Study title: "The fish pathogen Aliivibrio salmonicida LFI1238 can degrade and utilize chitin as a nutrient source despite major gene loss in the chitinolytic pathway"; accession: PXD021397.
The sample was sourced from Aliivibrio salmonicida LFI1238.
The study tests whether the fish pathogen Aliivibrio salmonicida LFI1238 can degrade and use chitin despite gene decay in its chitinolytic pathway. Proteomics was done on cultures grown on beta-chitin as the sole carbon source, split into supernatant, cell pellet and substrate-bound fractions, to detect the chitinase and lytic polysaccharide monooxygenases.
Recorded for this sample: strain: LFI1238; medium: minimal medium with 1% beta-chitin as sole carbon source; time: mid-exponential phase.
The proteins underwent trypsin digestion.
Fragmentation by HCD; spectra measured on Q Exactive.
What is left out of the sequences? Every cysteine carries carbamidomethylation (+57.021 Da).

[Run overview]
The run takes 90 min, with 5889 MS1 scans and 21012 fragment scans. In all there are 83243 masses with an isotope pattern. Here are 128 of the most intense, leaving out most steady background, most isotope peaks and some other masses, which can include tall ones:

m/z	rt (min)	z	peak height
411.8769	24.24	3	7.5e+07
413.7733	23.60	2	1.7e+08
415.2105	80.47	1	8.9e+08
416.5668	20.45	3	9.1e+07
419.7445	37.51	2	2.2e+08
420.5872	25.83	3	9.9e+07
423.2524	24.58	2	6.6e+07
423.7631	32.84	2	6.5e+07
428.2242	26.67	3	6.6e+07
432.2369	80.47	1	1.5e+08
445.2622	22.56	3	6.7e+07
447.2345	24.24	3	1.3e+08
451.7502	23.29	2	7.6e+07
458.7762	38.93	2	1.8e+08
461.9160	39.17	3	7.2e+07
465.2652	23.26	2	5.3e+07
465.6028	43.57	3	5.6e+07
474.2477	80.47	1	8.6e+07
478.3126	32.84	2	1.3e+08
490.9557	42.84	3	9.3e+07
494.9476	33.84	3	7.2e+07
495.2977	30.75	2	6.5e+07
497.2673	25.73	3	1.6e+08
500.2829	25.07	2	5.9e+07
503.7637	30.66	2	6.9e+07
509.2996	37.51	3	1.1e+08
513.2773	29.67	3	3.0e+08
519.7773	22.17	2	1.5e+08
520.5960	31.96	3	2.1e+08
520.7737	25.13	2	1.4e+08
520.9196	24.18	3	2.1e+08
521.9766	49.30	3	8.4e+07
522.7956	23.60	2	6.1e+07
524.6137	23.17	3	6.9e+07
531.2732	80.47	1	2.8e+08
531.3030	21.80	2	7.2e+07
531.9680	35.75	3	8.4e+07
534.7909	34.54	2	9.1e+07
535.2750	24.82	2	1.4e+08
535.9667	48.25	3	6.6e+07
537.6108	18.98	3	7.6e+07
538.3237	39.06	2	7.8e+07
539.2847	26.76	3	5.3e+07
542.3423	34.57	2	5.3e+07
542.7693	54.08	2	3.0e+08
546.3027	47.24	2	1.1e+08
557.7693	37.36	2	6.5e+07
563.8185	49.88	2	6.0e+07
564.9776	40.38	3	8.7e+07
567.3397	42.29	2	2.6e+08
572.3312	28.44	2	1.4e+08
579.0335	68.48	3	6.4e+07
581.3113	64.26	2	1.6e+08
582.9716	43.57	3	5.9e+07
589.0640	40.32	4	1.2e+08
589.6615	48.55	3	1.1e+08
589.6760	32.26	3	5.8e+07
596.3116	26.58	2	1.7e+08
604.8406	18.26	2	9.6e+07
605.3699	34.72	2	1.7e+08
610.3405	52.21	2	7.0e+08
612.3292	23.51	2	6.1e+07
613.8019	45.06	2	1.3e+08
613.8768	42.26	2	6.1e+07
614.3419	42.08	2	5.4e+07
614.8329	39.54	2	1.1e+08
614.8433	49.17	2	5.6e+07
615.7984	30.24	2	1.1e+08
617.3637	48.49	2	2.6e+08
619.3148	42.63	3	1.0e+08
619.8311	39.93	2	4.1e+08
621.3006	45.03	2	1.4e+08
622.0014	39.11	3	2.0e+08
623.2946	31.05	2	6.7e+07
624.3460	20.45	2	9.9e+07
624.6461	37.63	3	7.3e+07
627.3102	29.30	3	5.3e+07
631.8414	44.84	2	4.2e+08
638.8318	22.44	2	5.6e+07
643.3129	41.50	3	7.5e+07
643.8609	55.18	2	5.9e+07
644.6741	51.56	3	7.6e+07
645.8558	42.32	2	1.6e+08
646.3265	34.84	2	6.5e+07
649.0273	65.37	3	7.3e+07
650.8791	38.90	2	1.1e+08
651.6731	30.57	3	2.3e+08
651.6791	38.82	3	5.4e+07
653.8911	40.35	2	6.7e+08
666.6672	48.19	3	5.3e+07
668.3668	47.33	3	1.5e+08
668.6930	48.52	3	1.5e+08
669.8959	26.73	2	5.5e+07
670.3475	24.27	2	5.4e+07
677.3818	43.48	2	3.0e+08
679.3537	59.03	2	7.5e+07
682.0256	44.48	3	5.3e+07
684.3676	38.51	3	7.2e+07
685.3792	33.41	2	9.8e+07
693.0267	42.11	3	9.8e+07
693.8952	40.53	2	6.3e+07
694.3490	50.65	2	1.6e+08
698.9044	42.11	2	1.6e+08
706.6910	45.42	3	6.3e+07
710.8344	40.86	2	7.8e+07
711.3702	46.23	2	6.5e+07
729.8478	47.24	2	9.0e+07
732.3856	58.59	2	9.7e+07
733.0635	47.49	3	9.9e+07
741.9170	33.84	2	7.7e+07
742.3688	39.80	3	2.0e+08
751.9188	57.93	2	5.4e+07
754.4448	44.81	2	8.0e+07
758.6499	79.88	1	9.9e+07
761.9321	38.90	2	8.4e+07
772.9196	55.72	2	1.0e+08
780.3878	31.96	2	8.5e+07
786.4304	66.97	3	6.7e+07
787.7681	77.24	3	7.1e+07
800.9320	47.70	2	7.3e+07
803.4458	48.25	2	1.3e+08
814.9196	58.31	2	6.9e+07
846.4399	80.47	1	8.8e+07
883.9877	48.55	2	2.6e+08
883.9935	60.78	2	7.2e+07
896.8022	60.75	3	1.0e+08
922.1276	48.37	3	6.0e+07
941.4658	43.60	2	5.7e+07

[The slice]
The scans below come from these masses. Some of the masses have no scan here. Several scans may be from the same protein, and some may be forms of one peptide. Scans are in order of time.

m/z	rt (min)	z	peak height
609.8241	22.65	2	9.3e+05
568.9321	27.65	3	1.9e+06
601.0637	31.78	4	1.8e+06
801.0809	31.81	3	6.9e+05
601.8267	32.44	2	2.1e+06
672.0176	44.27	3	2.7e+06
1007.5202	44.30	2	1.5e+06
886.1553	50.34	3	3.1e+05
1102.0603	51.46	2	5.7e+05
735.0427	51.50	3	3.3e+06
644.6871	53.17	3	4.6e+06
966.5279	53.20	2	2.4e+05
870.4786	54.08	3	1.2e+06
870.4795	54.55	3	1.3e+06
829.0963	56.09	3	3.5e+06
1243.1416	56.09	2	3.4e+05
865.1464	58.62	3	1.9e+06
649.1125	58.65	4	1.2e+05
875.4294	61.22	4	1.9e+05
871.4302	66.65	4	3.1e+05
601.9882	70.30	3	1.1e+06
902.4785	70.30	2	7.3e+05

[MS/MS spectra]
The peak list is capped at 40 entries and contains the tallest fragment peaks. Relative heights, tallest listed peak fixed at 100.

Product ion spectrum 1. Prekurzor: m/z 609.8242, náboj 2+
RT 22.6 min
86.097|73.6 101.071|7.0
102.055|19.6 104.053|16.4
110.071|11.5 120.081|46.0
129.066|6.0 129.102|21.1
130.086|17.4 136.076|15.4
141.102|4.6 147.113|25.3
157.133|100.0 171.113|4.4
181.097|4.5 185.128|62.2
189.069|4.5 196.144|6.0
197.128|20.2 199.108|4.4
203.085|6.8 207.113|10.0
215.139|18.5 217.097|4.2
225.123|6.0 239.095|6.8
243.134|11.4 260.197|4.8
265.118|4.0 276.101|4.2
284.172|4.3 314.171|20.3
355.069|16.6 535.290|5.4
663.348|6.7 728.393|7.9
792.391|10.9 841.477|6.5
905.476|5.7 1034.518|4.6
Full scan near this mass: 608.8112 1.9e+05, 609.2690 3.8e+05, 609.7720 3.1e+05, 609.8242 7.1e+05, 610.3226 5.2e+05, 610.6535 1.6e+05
Plausible peptides: {"ALEIEQM[Oxidation]QLK": "99%"}
Source protein: DNA-directed RNA polymerase subunit beta (rpoB, B6ENR3)
Assigned peaks: 86.10: imm. L/I | 101.07: imm. Q | 102.06: imm. E | 104.05: imm. M | 129.10: y1-H2O | 130.09: y1-NH3 | 147.11: y1 | 157.13: a2 | 185.13: b2 | 215.14: LE-CO internal | 225.12: LE-H2O internal | 243.13: LE internal | 260.20: y2 | 276.10: QM[Oxidation] internal | 314.17: b3 | 535.29: y4 | 663.35: y5 | 728.39: y6-CH4SO | 792.39: y6 | 841.48: y7-CH4SO | 905.48: y7 | 1034.52: y8

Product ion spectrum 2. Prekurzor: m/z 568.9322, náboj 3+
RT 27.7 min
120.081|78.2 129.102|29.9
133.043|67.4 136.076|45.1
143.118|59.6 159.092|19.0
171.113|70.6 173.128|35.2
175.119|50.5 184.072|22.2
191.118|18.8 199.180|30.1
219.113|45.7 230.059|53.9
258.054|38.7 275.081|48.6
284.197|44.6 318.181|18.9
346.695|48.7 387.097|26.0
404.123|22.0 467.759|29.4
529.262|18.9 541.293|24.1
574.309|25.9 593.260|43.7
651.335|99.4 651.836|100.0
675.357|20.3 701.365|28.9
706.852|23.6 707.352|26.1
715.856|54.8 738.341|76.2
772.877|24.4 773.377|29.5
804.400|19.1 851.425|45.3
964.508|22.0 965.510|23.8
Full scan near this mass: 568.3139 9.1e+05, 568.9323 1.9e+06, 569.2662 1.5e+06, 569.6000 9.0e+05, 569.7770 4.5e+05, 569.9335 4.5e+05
Plausible peptides: {"CNEYGFLETPYRR": "99%"}
Source protein: DNA-directed RNA polymerase subunit beta (rpoB, B6ENR3)
Assigned peaks: 120.08: imm. F | 133.04: a1 | 136.08: imm. Y | 175.12: y1 | 258.05: b2-NH3 | 275.08: b2 | 318.18: GFL internal | 346.70: y5(2+) | 387.10: b3-NH3 | 404.12: b3 | 467.76: y7(2+) | 541.29: y8(2+) | 574.31: y4-NH3 | 651.34: y10(2+) | 651.84: y10(2+)+i | 675.36: y5-NH3 | 706.85: y11-H2O(2+) | 707.35: y11-H2O(2+)+i | 715.86: y11(2+) | 772.88: y12(2+) | 773.38: y12(2+)+i | 804.40: y6-NH3
Likely also present: AVILGENSFGK/2 at m/z 567.81, with 171.11: b2 | 284.20: b3 | 738.34: y7 | 851.43: y8 | 964.51: y9

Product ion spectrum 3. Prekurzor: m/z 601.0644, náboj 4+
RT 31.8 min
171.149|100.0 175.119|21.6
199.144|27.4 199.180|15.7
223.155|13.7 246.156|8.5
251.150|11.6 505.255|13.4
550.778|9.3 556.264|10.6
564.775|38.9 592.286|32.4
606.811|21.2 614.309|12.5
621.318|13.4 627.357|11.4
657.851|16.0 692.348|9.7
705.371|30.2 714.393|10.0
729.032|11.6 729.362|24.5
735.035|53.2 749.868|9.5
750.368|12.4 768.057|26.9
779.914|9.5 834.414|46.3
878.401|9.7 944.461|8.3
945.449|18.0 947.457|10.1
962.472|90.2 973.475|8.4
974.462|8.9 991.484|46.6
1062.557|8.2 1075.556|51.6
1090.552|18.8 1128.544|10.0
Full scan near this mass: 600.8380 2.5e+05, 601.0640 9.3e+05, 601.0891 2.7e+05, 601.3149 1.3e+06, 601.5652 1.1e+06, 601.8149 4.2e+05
Plausible peptides: {"VVQEDRFTTIHIQELSCVAR": "99%"}
Source protein: DNA-directed RNA polymerase subunit beta (rpoB, B6ENR3)
Assigned peaks: 171.15: a2 | 175.12: y1 | 199.14: b2 | 223.16: IH-CO internal | 246.16: y2 | 251.15: IH internal | 505.26: y4 | 592.29: y5 | 606.81: y10(2+) | 692.35: y17(3+) | 705.37: y6 | 735.04: y18(3+) | 768.06: y19(3+) | 834.41: y7 | 944.46: y8-H2O | 945.45: y8-NH3 | 962.47: y8 | 1075.56: y9

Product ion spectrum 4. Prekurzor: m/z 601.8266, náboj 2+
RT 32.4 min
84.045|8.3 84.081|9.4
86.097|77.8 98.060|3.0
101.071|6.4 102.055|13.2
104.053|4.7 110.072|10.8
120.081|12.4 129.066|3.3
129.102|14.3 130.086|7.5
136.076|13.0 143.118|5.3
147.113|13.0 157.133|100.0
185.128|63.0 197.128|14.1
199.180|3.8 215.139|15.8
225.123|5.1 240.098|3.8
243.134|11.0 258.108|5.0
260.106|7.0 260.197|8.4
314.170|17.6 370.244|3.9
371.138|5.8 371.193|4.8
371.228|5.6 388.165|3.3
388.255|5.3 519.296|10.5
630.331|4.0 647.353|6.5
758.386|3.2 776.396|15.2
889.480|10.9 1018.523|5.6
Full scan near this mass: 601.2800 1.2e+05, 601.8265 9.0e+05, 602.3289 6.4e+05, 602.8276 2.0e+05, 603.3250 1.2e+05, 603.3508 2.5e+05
Compared with scan 1, this peptide measures about 16.00 Da lighter. Recurring here: scan 1's b2, b3, y1 and y2. Moved by the same mass: scan 1's y4 to 519.30, y5 to 647.35, y6 to 776.40, y7 to 889.48, y8 to 1018.52.
Plausible peptides: {"ALEIEQMQLK": "99%"}
Source protein: DNA-directed RNA polymerase subunit beta (rpoB, B6ENR3)
Assigned peaks: 84.05: imm. E-H2O | 84.08: imm. K-NH3 | 86.10: imm. L/I | 101.07: imm. Q | 102.06: imm. E | 104.05: imm. M | 129.10: y1-H2O | 130.09: y1-NH3 | 147.11: y1 | 157.13: a2 | 185.13: b2 | 215.14: LE-CO internal | 225.12: LE-H2O internal | 240.10: EQ-H2O internal | 243.13: LE internal | 258.11: EQ internal | 260.11: QM internal | 260.20: y2 | 314.17: b3 | 370.24: y3-H2O | 371.19: IEQ internal | 371.23: y3-NH3 | 388.17: QMQ internal | 388.26: y3 | 519.30: y4 | 630.33: y5-NH3 | 647.35: y5 | 758.39: y6-H2O | 776.40: y6 | 889.48: y7 | 1018.52: y8

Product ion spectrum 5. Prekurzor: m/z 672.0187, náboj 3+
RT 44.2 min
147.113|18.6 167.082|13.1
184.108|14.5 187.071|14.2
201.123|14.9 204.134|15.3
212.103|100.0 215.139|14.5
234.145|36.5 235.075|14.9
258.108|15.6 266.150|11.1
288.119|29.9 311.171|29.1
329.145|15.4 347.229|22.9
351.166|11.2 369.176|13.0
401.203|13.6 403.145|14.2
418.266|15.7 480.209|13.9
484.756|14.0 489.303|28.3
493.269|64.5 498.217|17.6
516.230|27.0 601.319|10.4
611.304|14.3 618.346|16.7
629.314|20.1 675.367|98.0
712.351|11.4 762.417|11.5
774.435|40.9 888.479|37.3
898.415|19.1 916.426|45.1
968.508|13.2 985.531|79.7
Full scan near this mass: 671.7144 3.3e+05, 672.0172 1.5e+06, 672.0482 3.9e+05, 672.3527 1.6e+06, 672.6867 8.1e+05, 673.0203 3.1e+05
Plausible peptides: {"LGSEEITADIPNVGEAALSK": "99%"}
Source protein: DNA-directed RNA polymerase subunit beta (rpoB, B6ENR3)
Assigned peaks: 147.11: y1 | 184.11: PN-CO internal | 187.07: AD internal | 201.12: y4-NH3(2+) | 212.10: PN internal | 215.14: IT internal | 234.15: y2 | 258.11: GEA internal | 288.12: TAD internal | 311.17: PNV internal | 329.15: GEAA internal | 347.23: y3 | 369.18: b4-H2O | 401.20: ITAD internal | 403.15: GSEE internal | 418.27: y4 | 484.76: y10-NH3(2+) | 489.30: y5 | 493.27: y10(2+) | 498.22: b5-H2O | 516.23: b5 | 601.32: y6-NH3 | 611.30: b6-H2O | 618.35: y6 | 629.31: b6 | 675.37: y7 | 712.35: b7-H2O | 774.44: y8 | 888.48: y9 | 898.42: b9-H2O | 916.43: b9 | 968.51: y10-NH3 | 985.53: y10

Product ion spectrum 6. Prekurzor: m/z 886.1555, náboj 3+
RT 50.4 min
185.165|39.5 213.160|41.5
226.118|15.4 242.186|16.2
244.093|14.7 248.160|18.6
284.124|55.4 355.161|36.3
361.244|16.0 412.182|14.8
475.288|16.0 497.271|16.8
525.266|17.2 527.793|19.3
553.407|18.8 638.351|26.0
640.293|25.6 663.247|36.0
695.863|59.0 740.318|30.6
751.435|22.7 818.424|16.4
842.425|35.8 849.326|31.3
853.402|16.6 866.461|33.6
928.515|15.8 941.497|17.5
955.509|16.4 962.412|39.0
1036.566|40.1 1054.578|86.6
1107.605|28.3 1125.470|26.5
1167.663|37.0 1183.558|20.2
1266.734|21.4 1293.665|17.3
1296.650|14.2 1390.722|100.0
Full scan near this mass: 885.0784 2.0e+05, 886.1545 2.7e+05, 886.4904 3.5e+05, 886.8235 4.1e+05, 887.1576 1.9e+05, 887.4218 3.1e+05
Plausible peptides: {"IVIKVNEEELVPGEAGIDIYNLTK": "99%"}
Source protein: DNA-directed RNA polymerase subunit beta (rpoB, B6ENR3)
Assigned peaks: 185.17: a2 | 213.16: b2 | 242.19: IK internal | 244.09: NE internal | 248.16: y2 | 284.12: PGE internal | 355.16: PGEA internal | 361.24: y3 | 412.18: PGEAG internal | 475.29: y4 | 525.27: PGEAGI internal | 527.79: b9(2+) | 553.41: b5 | 638.35: y5 | 695.86: y13(2+) | 751.44: y6 | 866.46: y7 | 1036.57: y9 | 1054.58: b9 | 1107.61: y10 | 1167.66: b10 | 1266.73: b11 | 1293.67: y12 | 1390.72: y13

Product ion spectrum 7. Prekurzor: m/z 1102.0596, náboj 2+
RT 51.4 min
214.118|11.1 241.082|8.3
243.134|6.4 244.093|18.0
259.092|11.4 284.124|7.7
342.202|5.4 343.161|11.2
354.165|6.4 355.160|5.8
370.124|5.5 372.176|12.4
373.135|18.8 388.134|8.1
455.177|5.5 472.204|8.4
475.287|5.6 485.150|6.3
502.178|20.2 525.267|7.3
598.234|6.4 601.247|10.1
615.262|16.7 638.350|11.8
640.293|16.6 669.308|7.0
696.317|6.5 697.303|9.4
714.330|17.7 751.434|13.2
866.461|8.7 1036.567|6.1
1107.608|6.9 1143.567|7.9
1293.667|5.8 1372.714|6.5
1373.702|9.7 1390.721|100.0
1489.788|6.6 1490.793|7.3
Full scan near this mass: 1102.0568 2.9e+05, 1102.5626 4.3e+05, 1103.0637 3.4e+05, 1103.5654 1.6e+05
Relative to scan 6, the neutral mass is about 453.34 Da lighter. Shared peaks include that scan's y4, y5, y6, y7, y9, y10, y12 and y13. Shifted by that mass: that scan's b9 to 601.25 (b5 here), b10 to 714.33 (b6 here).
Plausible peptides: {"VNEEELVPGEAGIDIYNLTK": "99%"}
Source protein: DNA-directed RNA polymerase subunit beta (rpoB, B6ENR3)
Assigned peaks: 214.12: b2 | 241.08: EE-H2O internal | 243.13: EL internal | 244.09: NE internal | 259.09: EE internal | 284.12: PGE internal | 342.20: ELV internal | 343.16: b3 | 354.17: EEL-H2O internal | 355.16: PGEA internal | 370.12: EEE-H2O internal | 372.18: EEL internal | 373.14: NEE internal | 388.13: EEE internal | 455.18: b4-NH3 | 472.20: b4 | 475.29: y4 | 502.18: NEEE internal | 525.27: PGEAGI internal | 601.25: b5 | 638.35: y5 | 696.32: b6-H2O | 697.30: b6-NH3 | 714.33: b6 | 751.43: y6 | 866.46: y7 | 1036.57: y9 | 1107.61: y10 | 1293.67: y12 | 1372.71: y13-H2O | 1373.70: y13-NH3 | 1390.72: y13 | 1489.79: y14 | 1490.79: y14+i

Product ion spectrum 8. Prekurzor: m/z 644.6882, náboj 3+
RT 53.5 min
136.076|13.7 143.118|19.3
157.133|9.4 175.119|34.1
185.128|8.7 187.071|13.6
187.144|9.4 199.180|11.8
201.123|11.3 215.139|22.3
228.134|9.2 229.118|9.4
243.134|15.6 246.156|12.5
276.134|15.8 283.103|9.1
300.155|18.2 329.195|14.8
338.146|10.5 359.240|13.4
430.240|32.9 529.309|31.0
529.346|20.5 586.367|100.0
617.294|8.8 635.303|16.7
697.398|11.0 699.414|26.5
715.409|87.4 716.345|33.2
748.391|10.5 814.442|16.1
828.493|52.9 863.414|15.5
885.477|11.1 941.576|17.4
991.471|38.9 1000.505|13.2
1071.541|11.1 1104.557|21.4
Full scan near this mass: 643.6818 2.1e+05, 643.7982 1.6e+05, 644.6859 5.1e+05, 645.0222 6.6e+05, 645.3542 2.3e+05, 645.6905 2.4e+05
Plausible peptides: {"KDITEEFQILEGGLLAR": "99%"}
Source protein: DNA-directed RNA polymerase subunit beta (rpoB, B6ENR3)
Assigned peaks: 157.13: LA-CO internal | 175.12: y1 | 185.13: LA internal | 187.07: EG internal | 187.14: IT-CO internal | 201.12: DI-CO internal | 215.14: IT internal | 228.13: GGL internal | 229.12: DI internal | 243.13: LE internal | 246.16: y2 | 276.13: FQ internal | 300.16: LEG internal | 359.24: y3 | 529.35: y5 | 586.37: y6 | 697.40: y7-H2O | 715.41: y7 | 716.35: b6 | 828.49: y8 | 863.41: b7 | 941.58: y9 | 991.47: b8 | 1104.56: b9

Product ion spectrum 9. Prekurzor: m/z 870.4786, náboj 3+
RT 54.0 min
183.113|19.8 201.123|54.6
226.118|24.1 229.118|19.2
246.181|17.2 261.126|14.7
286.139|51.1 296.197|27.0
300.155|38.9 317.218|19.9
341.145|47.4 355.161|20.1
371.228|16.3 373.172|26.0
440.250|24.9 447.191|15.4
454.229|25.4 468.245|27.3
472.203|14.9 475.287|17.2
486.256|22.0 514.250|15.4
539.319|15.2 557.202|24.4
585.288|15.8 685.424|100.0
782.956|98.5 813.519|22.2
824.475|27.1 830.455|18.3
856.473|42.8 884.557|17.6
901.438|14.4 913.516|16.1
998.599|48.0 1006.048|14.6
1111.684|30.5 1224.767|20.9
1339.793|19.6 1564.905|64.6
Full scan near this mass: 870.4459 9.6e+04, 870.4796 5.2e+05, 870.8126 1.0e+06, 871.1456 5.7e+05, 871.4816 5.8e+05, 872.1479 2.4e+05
Plausible peptides: {"LSLGDLDAIM[Oxidation]PQDLINAKPISAAVK": "99%"}
Source protein: DNA-directed RNA polymerase subunit beta (rpoB, B6ENR3)
Assigned peaks: 183.11: b2-H2O | 201.12: b2 | 226.12: PQ internal | 229.12: DL internal | 246.18: y2 | 261.13: IM[Oxidation] internal | 286.14: LGD internal | 296.20: b3-H2O | 300.16: LDA internal | 317.22: y3 | 341.15: PQD internal | 371.23: b4 | 373.17: SLGD internal | 440.25: PISAA internal | 447.19: DAIM[Oxidation] internal | 454.23: PQDL internal | 468.25: b5-H2O | 475.29: y5 | 486.26: b5 | 539.32: PISAAV internal | 685.42: y7 | 782.96: y15(2+) | 813.52: y8 | 824.48: y16-CH4SO(2+) | 856.47: y16(2+) | 884.56: y9 | 998.60: y10 | 1006.05: y19(2+) | 1111.68: y11 | 1224.77: y12 | 1339.79: y13 | 1564.91: y15

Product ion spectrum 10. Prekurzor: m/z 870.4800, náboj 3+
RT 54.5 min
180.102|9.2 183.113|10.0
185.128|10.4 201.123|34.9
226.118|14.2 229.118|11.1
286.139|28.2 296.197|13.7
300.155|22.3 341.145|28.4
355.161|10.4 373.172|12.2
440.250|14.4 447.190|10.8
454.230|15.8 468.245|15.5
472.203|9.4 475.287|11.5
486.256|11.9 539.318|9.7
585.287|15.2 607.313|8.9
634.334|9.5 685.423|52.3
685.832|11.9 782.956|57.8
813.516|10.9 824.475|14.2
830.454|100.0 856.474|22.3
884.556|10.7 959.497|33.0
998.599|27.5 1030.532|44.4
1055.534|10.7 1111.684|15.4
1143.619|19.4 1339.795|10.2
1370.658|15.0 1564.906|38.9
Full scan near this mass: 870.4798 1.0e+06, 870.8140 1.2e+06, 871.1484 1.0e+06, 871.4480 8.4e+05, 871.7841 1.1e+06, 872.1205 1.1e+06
The same precursor as scan 9 and at about the same time. The peaks in common include scan 9's y8, y9, y10, y11, y13, y15, y15(2+) and y16(2+).
Plausible peptides: {"LSLGDLDAIM[Oxidation]PQDLINAKPISAAVK": "90%"}
Source protein: DNA-directed RNA polymerase subunit beta (rpoB, B6ENR3)
Assigned peaks: 183.11: b2-H2O | 185.13: AI internal | 201.12: b2 | 226.12: PQ internal | 229.12: DL internal | 286.14: LGD internal | 296.20: b3-H2O | 300.16: LDA internal | 341.15: PQD internal | 373.17: SLGD internal | 440.25: PISAA internal | 447.19: DAIM[Oxidation] internal | 454.23: PQDL internal | 468.25: b5-H2O | 475.29: y5 | 486.26: b5 | 539.32: PISAAV internal | 685.42: y7 | 782.96: y15(2+) | 813.52: y8 | 824.48: y16-CH4SO(2+) | 856.47: y16(2+) | 884.56: y9 | 998.60: y10 | 1111.68: y11 | 1339.80: y13 | 1564.91: y15
Likely also present: AALEAELDKNWEVLAEPVQTVMR/3 at m/z 871.45, with 585.29: b6 | 634.33: y5 | 830.45: y7 | 959.50: y8 | 1030.53: y9 | 1055.53: b10 | 1143.62: y10 | 1370.66: b12

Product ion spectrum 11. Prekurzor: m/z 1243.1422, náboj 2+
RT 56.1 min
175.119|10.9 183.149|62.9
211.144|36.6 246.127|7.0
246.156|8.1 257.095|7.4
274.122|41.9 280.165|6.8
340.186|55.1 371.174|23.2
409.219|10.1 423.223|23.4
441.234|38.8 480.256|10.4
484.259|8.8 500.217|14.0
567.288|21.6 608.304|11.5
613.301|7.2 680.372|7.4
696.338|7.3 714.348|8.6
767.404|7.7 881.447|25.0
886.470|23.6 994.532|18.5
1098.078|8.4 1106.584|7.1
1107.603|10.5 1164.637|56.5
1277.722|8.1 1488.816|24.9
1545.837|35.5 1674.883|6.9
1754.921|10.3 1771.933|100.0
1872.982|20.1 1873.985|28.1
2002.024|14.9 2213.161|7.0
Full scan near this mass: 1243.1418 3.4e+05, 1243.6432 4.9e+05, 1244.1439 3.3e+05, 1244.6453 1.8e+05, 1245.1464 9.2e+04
Plausible peptides: {"LCPIETPEGPNIGLINSLSAYAR": "99%"}
Source protein: DNA-directed RNA polymerase subunit beta (rpoB, B6ENR3)
Assigned peaks: 175.12: y1 | 183.15: PI-CO internal | 211.14: PI internal | 246.13: a2 | 246.16: y2 | 274.12: b2 | 340.19: PIE internal | 371.17: b3 | 409.22: y3 | 441.23: PIET internal | 480.26: y4 | 484.26: b4 | 500.22: CPIE internal | 567.29: y5 | 608.30: PEGPNI internal | 613.30: b5 | 680.37: y6 | 696.34: b6-H2O | 714.35: b6 | 767.40: y7 | 881.45: y8 | 886.47: y17(2+) | 994.53: y9 | 1098.08: y21-NH3(2+) | 1106.58: y21(2+) | 1164.64: y11 | 1277.72: y12 | 1488.82: y14 | 1545.84: y15 | 1674.88: y16 | 1754.92: y17-NH3 | 1771.93: y17 | 1872.98: y18 | 1873.99: y18+i | 2002.02: y19

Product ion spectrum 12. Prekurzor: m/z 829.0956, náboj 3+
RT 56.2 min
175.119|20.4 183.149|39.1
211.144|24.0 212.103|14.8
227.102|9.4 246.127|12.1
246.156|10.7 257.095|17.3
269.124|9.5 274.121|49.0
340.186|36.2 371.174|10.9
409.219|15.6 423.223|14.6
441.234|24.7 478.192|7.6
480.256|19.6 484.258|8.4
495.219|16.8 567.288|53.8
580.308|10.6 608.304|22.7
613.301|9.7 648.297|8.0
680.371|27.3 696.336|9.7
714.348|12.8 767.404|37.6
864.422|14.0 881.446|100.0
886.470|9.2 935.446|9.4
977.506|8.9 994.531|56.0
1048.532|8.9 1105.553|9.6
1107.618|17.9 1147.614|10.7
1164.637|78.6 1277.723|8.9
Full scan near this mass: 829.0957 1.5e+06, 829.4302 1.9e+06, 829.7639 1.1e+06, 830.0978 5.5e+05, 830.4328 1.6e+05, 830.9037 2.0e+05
Same neutral mass as scan 11, in a different charge state and at about the same time. The peaks in common include that scan's y5, y6, y7, y8, y9, y11, y12 and y17(2+).
Plausible peptides: {"LCPIETPEGPNIGLINSLSAYAR": "99%"}
Source protein: DNA-directed RNA polymerase subunit beta (rpoB, B6ENR3)
Assigned peaks: 175.12: y1 | 183.15: PI-CO internal | 211.14: PI internal | 212.10: PN internal | 227.10: PE internal | 246.13: a2 | 246.16: y2 | 269.12: GPN internal | 274.12: b2 | 340.19: PIE internal | 371.17: b3 | 409.22: y3 | 441.23: PIET internal | 480.26: y4 | 484.26: b4 | 495.22: PEGPN internal | 567.29: y5 | 608.30: PEGPNI internal | 613.30: b5 | 680.37: y6 | 696.34: b6-H2O | 714.35: b6 | 767.40: y7 | 864.42: y8-NH3 | 881.45: y8 | 886.47: y17(2+) | 977.51: y9-NH3 | 994.53: y9 | 1107.62: y10 | 1147.61: y11-NH3 | 1164.64: y11 | 1277.72: y12

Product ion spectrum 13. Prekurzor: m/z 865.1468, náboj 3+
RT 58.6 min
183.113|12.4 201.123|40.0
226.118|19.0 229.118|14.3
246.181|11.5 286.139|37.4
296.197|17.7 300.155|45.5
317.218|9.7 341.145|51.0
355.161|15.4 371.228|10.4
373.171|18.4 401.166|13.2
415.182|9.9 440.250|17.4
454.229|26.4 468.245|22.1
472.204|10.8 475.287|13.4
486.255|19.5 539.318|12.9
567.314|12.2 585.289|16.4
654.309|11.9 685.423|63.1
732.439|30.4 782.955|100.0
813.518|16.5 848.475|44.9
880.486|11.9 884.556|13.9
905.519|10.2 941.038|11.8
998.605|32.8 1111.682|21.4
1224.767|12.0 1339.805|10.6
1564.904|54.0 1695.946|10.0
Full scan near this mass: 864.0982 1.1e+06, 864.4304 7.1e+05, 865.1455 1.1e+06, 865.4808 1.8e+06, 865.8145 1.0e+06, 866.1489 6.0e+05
Relative to scan 9, the neutral mass is about 16.00 Da lighter. Recurring here: scan 9's y8, y9, y10, y11, y12, y13, y15 and y15(2+). Shifted by that mass, divided by the ion's charge: that scan's y16(2+) to 848.48.
Plausible peptides: {"LSLGDLDAIMPQDLINAKPISAAVK": "99%"}
Source protein: DNA-directed RNA polymerase subunit beta (rpoB, B6ENR3)
Assigned peaks: 183.11: b2-H2O | 201.12: b2 | 226.12: PQ internal | 229.12: DL internal | 246.18: y2 | 286.14: LGD internal | 296.20: b3-H2O | 300.16: LDA internal | 317.22: y3 | 341.15: PQD internal | 371.23: b4 | 373.17: SLGD internal | 401.17: GDLD internal | 415.18: DLDA internal | 440.25: PISAA internal | 454.23: PQDL internal | 468.25: b5-H2O | 475.29: y5 | 486.26: b5 | 539.32: PISAAV internal | 567.31: PQDLI internal | 685.42: y7 | 782.96: y15(2+) | 813.52: y8 | 848.48: y16(2+) | 884.56: y9 | 998.61: y10 | 1111.68: y11 | 1224.77: y12 | 1339.81: y13 | 1564.90: y15 | 1695.95: y16

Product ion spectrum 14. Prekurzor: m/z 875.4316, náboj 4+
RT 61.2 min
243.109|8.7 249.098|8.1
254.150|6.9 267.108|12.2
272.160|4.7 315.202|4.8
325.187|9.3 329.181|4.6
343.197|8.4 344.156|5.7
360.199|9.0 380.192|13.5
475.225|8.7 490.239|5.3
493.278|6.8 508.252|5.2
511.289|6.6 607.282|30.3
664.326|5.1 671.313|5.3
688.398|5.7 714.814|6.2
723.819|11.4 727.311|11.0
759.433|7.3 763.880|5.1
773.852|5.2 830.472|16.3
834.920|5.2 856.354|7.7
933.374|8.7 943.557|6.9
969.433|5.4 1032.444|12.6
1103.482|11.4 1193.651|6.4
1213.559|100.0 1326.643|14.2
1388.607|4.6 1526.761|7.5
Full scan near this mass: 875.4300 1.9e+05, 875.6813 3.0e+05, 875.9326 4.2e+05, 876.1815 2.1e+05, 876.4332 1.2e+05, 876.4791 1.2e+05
Plausible peptides: {"EHIQYM[Oxidation]DVATNQVVSVAASLIPFLEHDDANR": "99%"}
Source protein: DNA-directed RNA polymerase subunit beta (rpoB, B6ENR3)
Assigned peaks: 243.11: y6(3+) | 249.10: b2-H2O | 254.15: VAT-H2O internal | 267.11: b2 | 272.16: VAT internal | 329.18: SVAA internal | 343.20: AASL internal | 344.16: TNQ internal | 360.20: y3 | 380.19: b3 | 475.23: y4 | 490.24: b4-H2O | 508.25: b4 | 607.28: y10(2+) | 671.31: b5 | 714.81: b12-H2O(2+) | 723.82: b12(2+) | 727.31: y6 | 763.88: y13(2+) | 834.92: y15(2+) | 856.35: y7 | 933.37: b7 | 969.43: y8 | 1032.44: b8 | 1103.48: b9 | 1213.56: y10 | 1326.64: y11 | 1526.76: y13

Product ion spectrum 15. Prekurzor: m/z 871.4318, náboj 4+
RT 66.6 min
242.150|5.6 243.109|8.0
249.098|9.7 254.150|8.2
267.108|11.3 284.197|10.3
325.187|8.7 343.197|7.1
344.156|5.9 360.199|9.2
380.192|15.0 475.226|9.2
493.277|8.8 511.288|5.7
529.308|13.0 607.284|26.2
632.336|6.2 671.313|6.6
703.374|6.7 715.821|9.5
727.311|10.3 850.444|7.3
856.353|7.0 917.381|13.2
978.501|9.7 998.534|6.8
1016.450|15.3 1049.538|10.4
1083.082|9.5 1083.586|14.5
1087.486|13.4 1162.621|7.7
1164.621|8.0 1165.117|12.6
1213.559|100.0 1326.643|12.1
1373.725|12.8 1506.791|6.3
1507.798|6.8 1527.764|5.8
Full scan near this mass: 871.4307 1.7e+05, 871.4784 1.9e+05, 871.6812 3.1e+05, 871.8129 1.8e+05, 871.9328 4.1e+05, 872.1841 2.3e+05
Against scan 14, the neutral mass is about 16.00 Da lighter. Recurring here: that scan's y3, y4, y6, y6(3+), y7, y10, y10(2+) and y11. Moved by the same mass, divided by the ion's charge: scan 14's b7 to 917.38, b8 to 1016.45, b9 to 1087.49, b12(2+) to 715.82.
Plausible peptides: {"EHIQYMDVATNQVVSVAASLIPFLEHDDANR": "90%"}
Source protein: DNA-directed RNA polymerase subunit beta (rpoB, B6ENR3)
Assigned peaks: 242.15: IQ internal | 243.11: y6(3+) | 249.10: b2-H2O | 267.11: b2 | 343.20: AASL internal | 344.16: TNQ internal | 360.20: y3 | 380.19: b3 | 475.23: y4 | 607.28: y10(2+) | 671.31: b5 | 715.82: b12(2+) | 727.31: y6 | 856.35: y7 | 917.38: b7 | 1016.45: b8 | 1087.49: b9 | 1213.56: y10 | 1326.64: y11
Likely also present: VALYGIDFLITDKLAQFASLQER/3 at m/z 871.14, with 284.20: b3 | 632.34: y5 | 703.37: y6 | 850.44: y7 | 978.50: y8 | 1049.54: y9 | 1162.62: y10 | 1506.79: y13

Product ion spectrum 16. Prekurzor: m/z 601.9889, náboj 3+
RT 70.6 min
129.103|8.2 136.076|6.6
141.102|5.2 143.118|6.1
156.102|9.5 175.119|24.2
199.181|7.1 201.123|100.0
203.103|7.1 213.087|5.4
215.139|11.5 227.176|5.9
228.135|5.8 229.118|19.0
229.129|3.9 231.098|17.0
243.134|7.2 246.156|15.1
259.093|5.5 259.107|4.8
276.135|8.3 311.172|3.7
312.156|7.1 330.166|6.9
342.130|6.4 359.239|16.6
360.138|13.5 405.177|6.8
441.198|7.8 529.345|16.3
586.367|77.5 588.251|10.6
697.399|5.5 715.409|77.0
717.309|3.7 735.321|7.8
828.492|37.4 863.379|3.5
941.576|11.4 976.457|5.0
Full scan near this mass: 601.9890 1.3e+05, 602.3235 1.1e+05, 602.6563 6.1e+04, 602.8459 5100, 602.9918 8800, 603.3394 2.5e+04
Compared with scan 8, this peptide measures about 128.10 Da lighter. The peaks in common include scan 8's y1, y2, y3, y5, y6, y7, y8 and y9. Shifted by that mass: that scan's b6 to 588.25 (b5 here), b7 to 735.32 (b6 here), b8 to 863.38 (b7 here), b9 to 976.46 (b8 here).
Plausible peptides: {"DITEEFQILEGGLLAR": "99%"}
Source protein: DNA-directed RNA polymerase subunit beta (rpoB, B6ENR3)
Assigned peaks: 175.12: y1 | 199.18: IL-CO internal | 201.12: a2 | 203.10: TE-CO internal | 213.09: TE-H2O internal | 215.14: IT internal | 227.18: IL internal | 228.14: GGL internal | 229.12: b2 | 229.13: y2-NH3 | 231.10: TE internal | 243.13: LE internal | 246.16: y2 | 259.09: EE internal | 276.14: FQ internal | 312.16: b3-H2O | 330.17: b3 | 342.13: TEE-H2O internal | 359.24: y3 | 360.14: TEE internal | 405.18: EFQ internal | 441.20: b4-H2O | 529.35: y5 | 586.37: y6 | 588.25: b5 | 697.40: y7-H2O | 715.41: y7 | 717.31: b6-H2O | 735.32: b6 | 828.49: y8 | 863.38: b7 | 941.58: y9 | 976.46: b8

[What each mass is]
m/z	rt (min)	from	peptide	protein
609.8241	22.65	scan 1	ALEIEQM[Oxidation]QLK	rpoB
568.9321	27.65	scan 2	CNEYGFLETPYRR	rpoB
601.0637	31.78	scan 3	VVQEDRFTTIHIQELSCVAR	rpoB
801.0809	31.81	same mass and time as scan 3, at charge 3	VVQEDRFTTIHIQELSCVAR	rpoB
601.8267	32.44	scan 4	ALEIEQMQLK	rpoB
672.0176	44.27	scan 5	LGSEEITADIPNVGEAALSK	rpoB
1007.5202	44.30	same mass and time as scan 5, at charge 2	LGSEEITADIPNVGEAALSK	rpoB
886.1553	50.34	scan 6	IVIKVNEEELVPGEAGIDIYNLTK	rpoB
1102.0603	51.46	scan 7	VNEEELVPGEAGIDIYNLTK	rpoB
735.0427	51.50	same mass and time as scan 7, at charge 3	VNEEELVPGEAGIDIYNLTK	rpoB
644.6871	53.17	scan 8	KDITEEFQILEGGLLAR	rpoB
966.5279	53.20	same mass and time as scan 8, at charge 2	KDITEEFQILEGGLLAR	rpoB
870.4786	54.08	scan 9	LSLGDLDAIM[Oxidation]PQDLINAKPISAAVK	rpoB
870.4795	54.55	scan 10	LSLGDLDAIM[Oxidation]PQDLINAKPISAAVK	rpoB
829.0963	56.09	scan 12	LCPIETPEGPNIGLINSLSAYAR	rpoB
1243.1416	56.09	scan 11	LCPIETPEGPNIGLINSLSAYAR	rpoB
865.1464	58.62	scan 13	LSLGDLDAIMPQDLINAKPISAAVK	rpoB
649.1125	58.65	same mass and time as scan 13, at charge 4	LSLGDLDAIMPQDLINAKPISAAVK	rpoB
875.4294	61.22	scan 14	EHIQYM[Oxidation]DVATNQVVSVAASLIPFLEHDDANR	rpoB
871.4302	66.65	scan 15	EHIQYMDVATNQVVSVAASLIPFLEHDDANR	rpoB
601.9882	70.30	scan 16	DITEEFQILEGGLLAR	rpoB
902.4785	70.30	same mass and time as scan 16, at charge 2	DITEEFQILEGGLLAR	rpoB

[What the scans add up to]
- Scans 1, 2, 3, 4, 5, 6, 7, 8, 9, 10, 11, 12, 13, 14, 15 and 16: 11 peptides of DNA-directed RNA polymerase subunit beta (rpoB, B6ENR3). These scans cover residues 479-503, 558-593, 648-678, 732-755, 822-841, 845-864, 945-954 and 958-974 of its 1342 residues.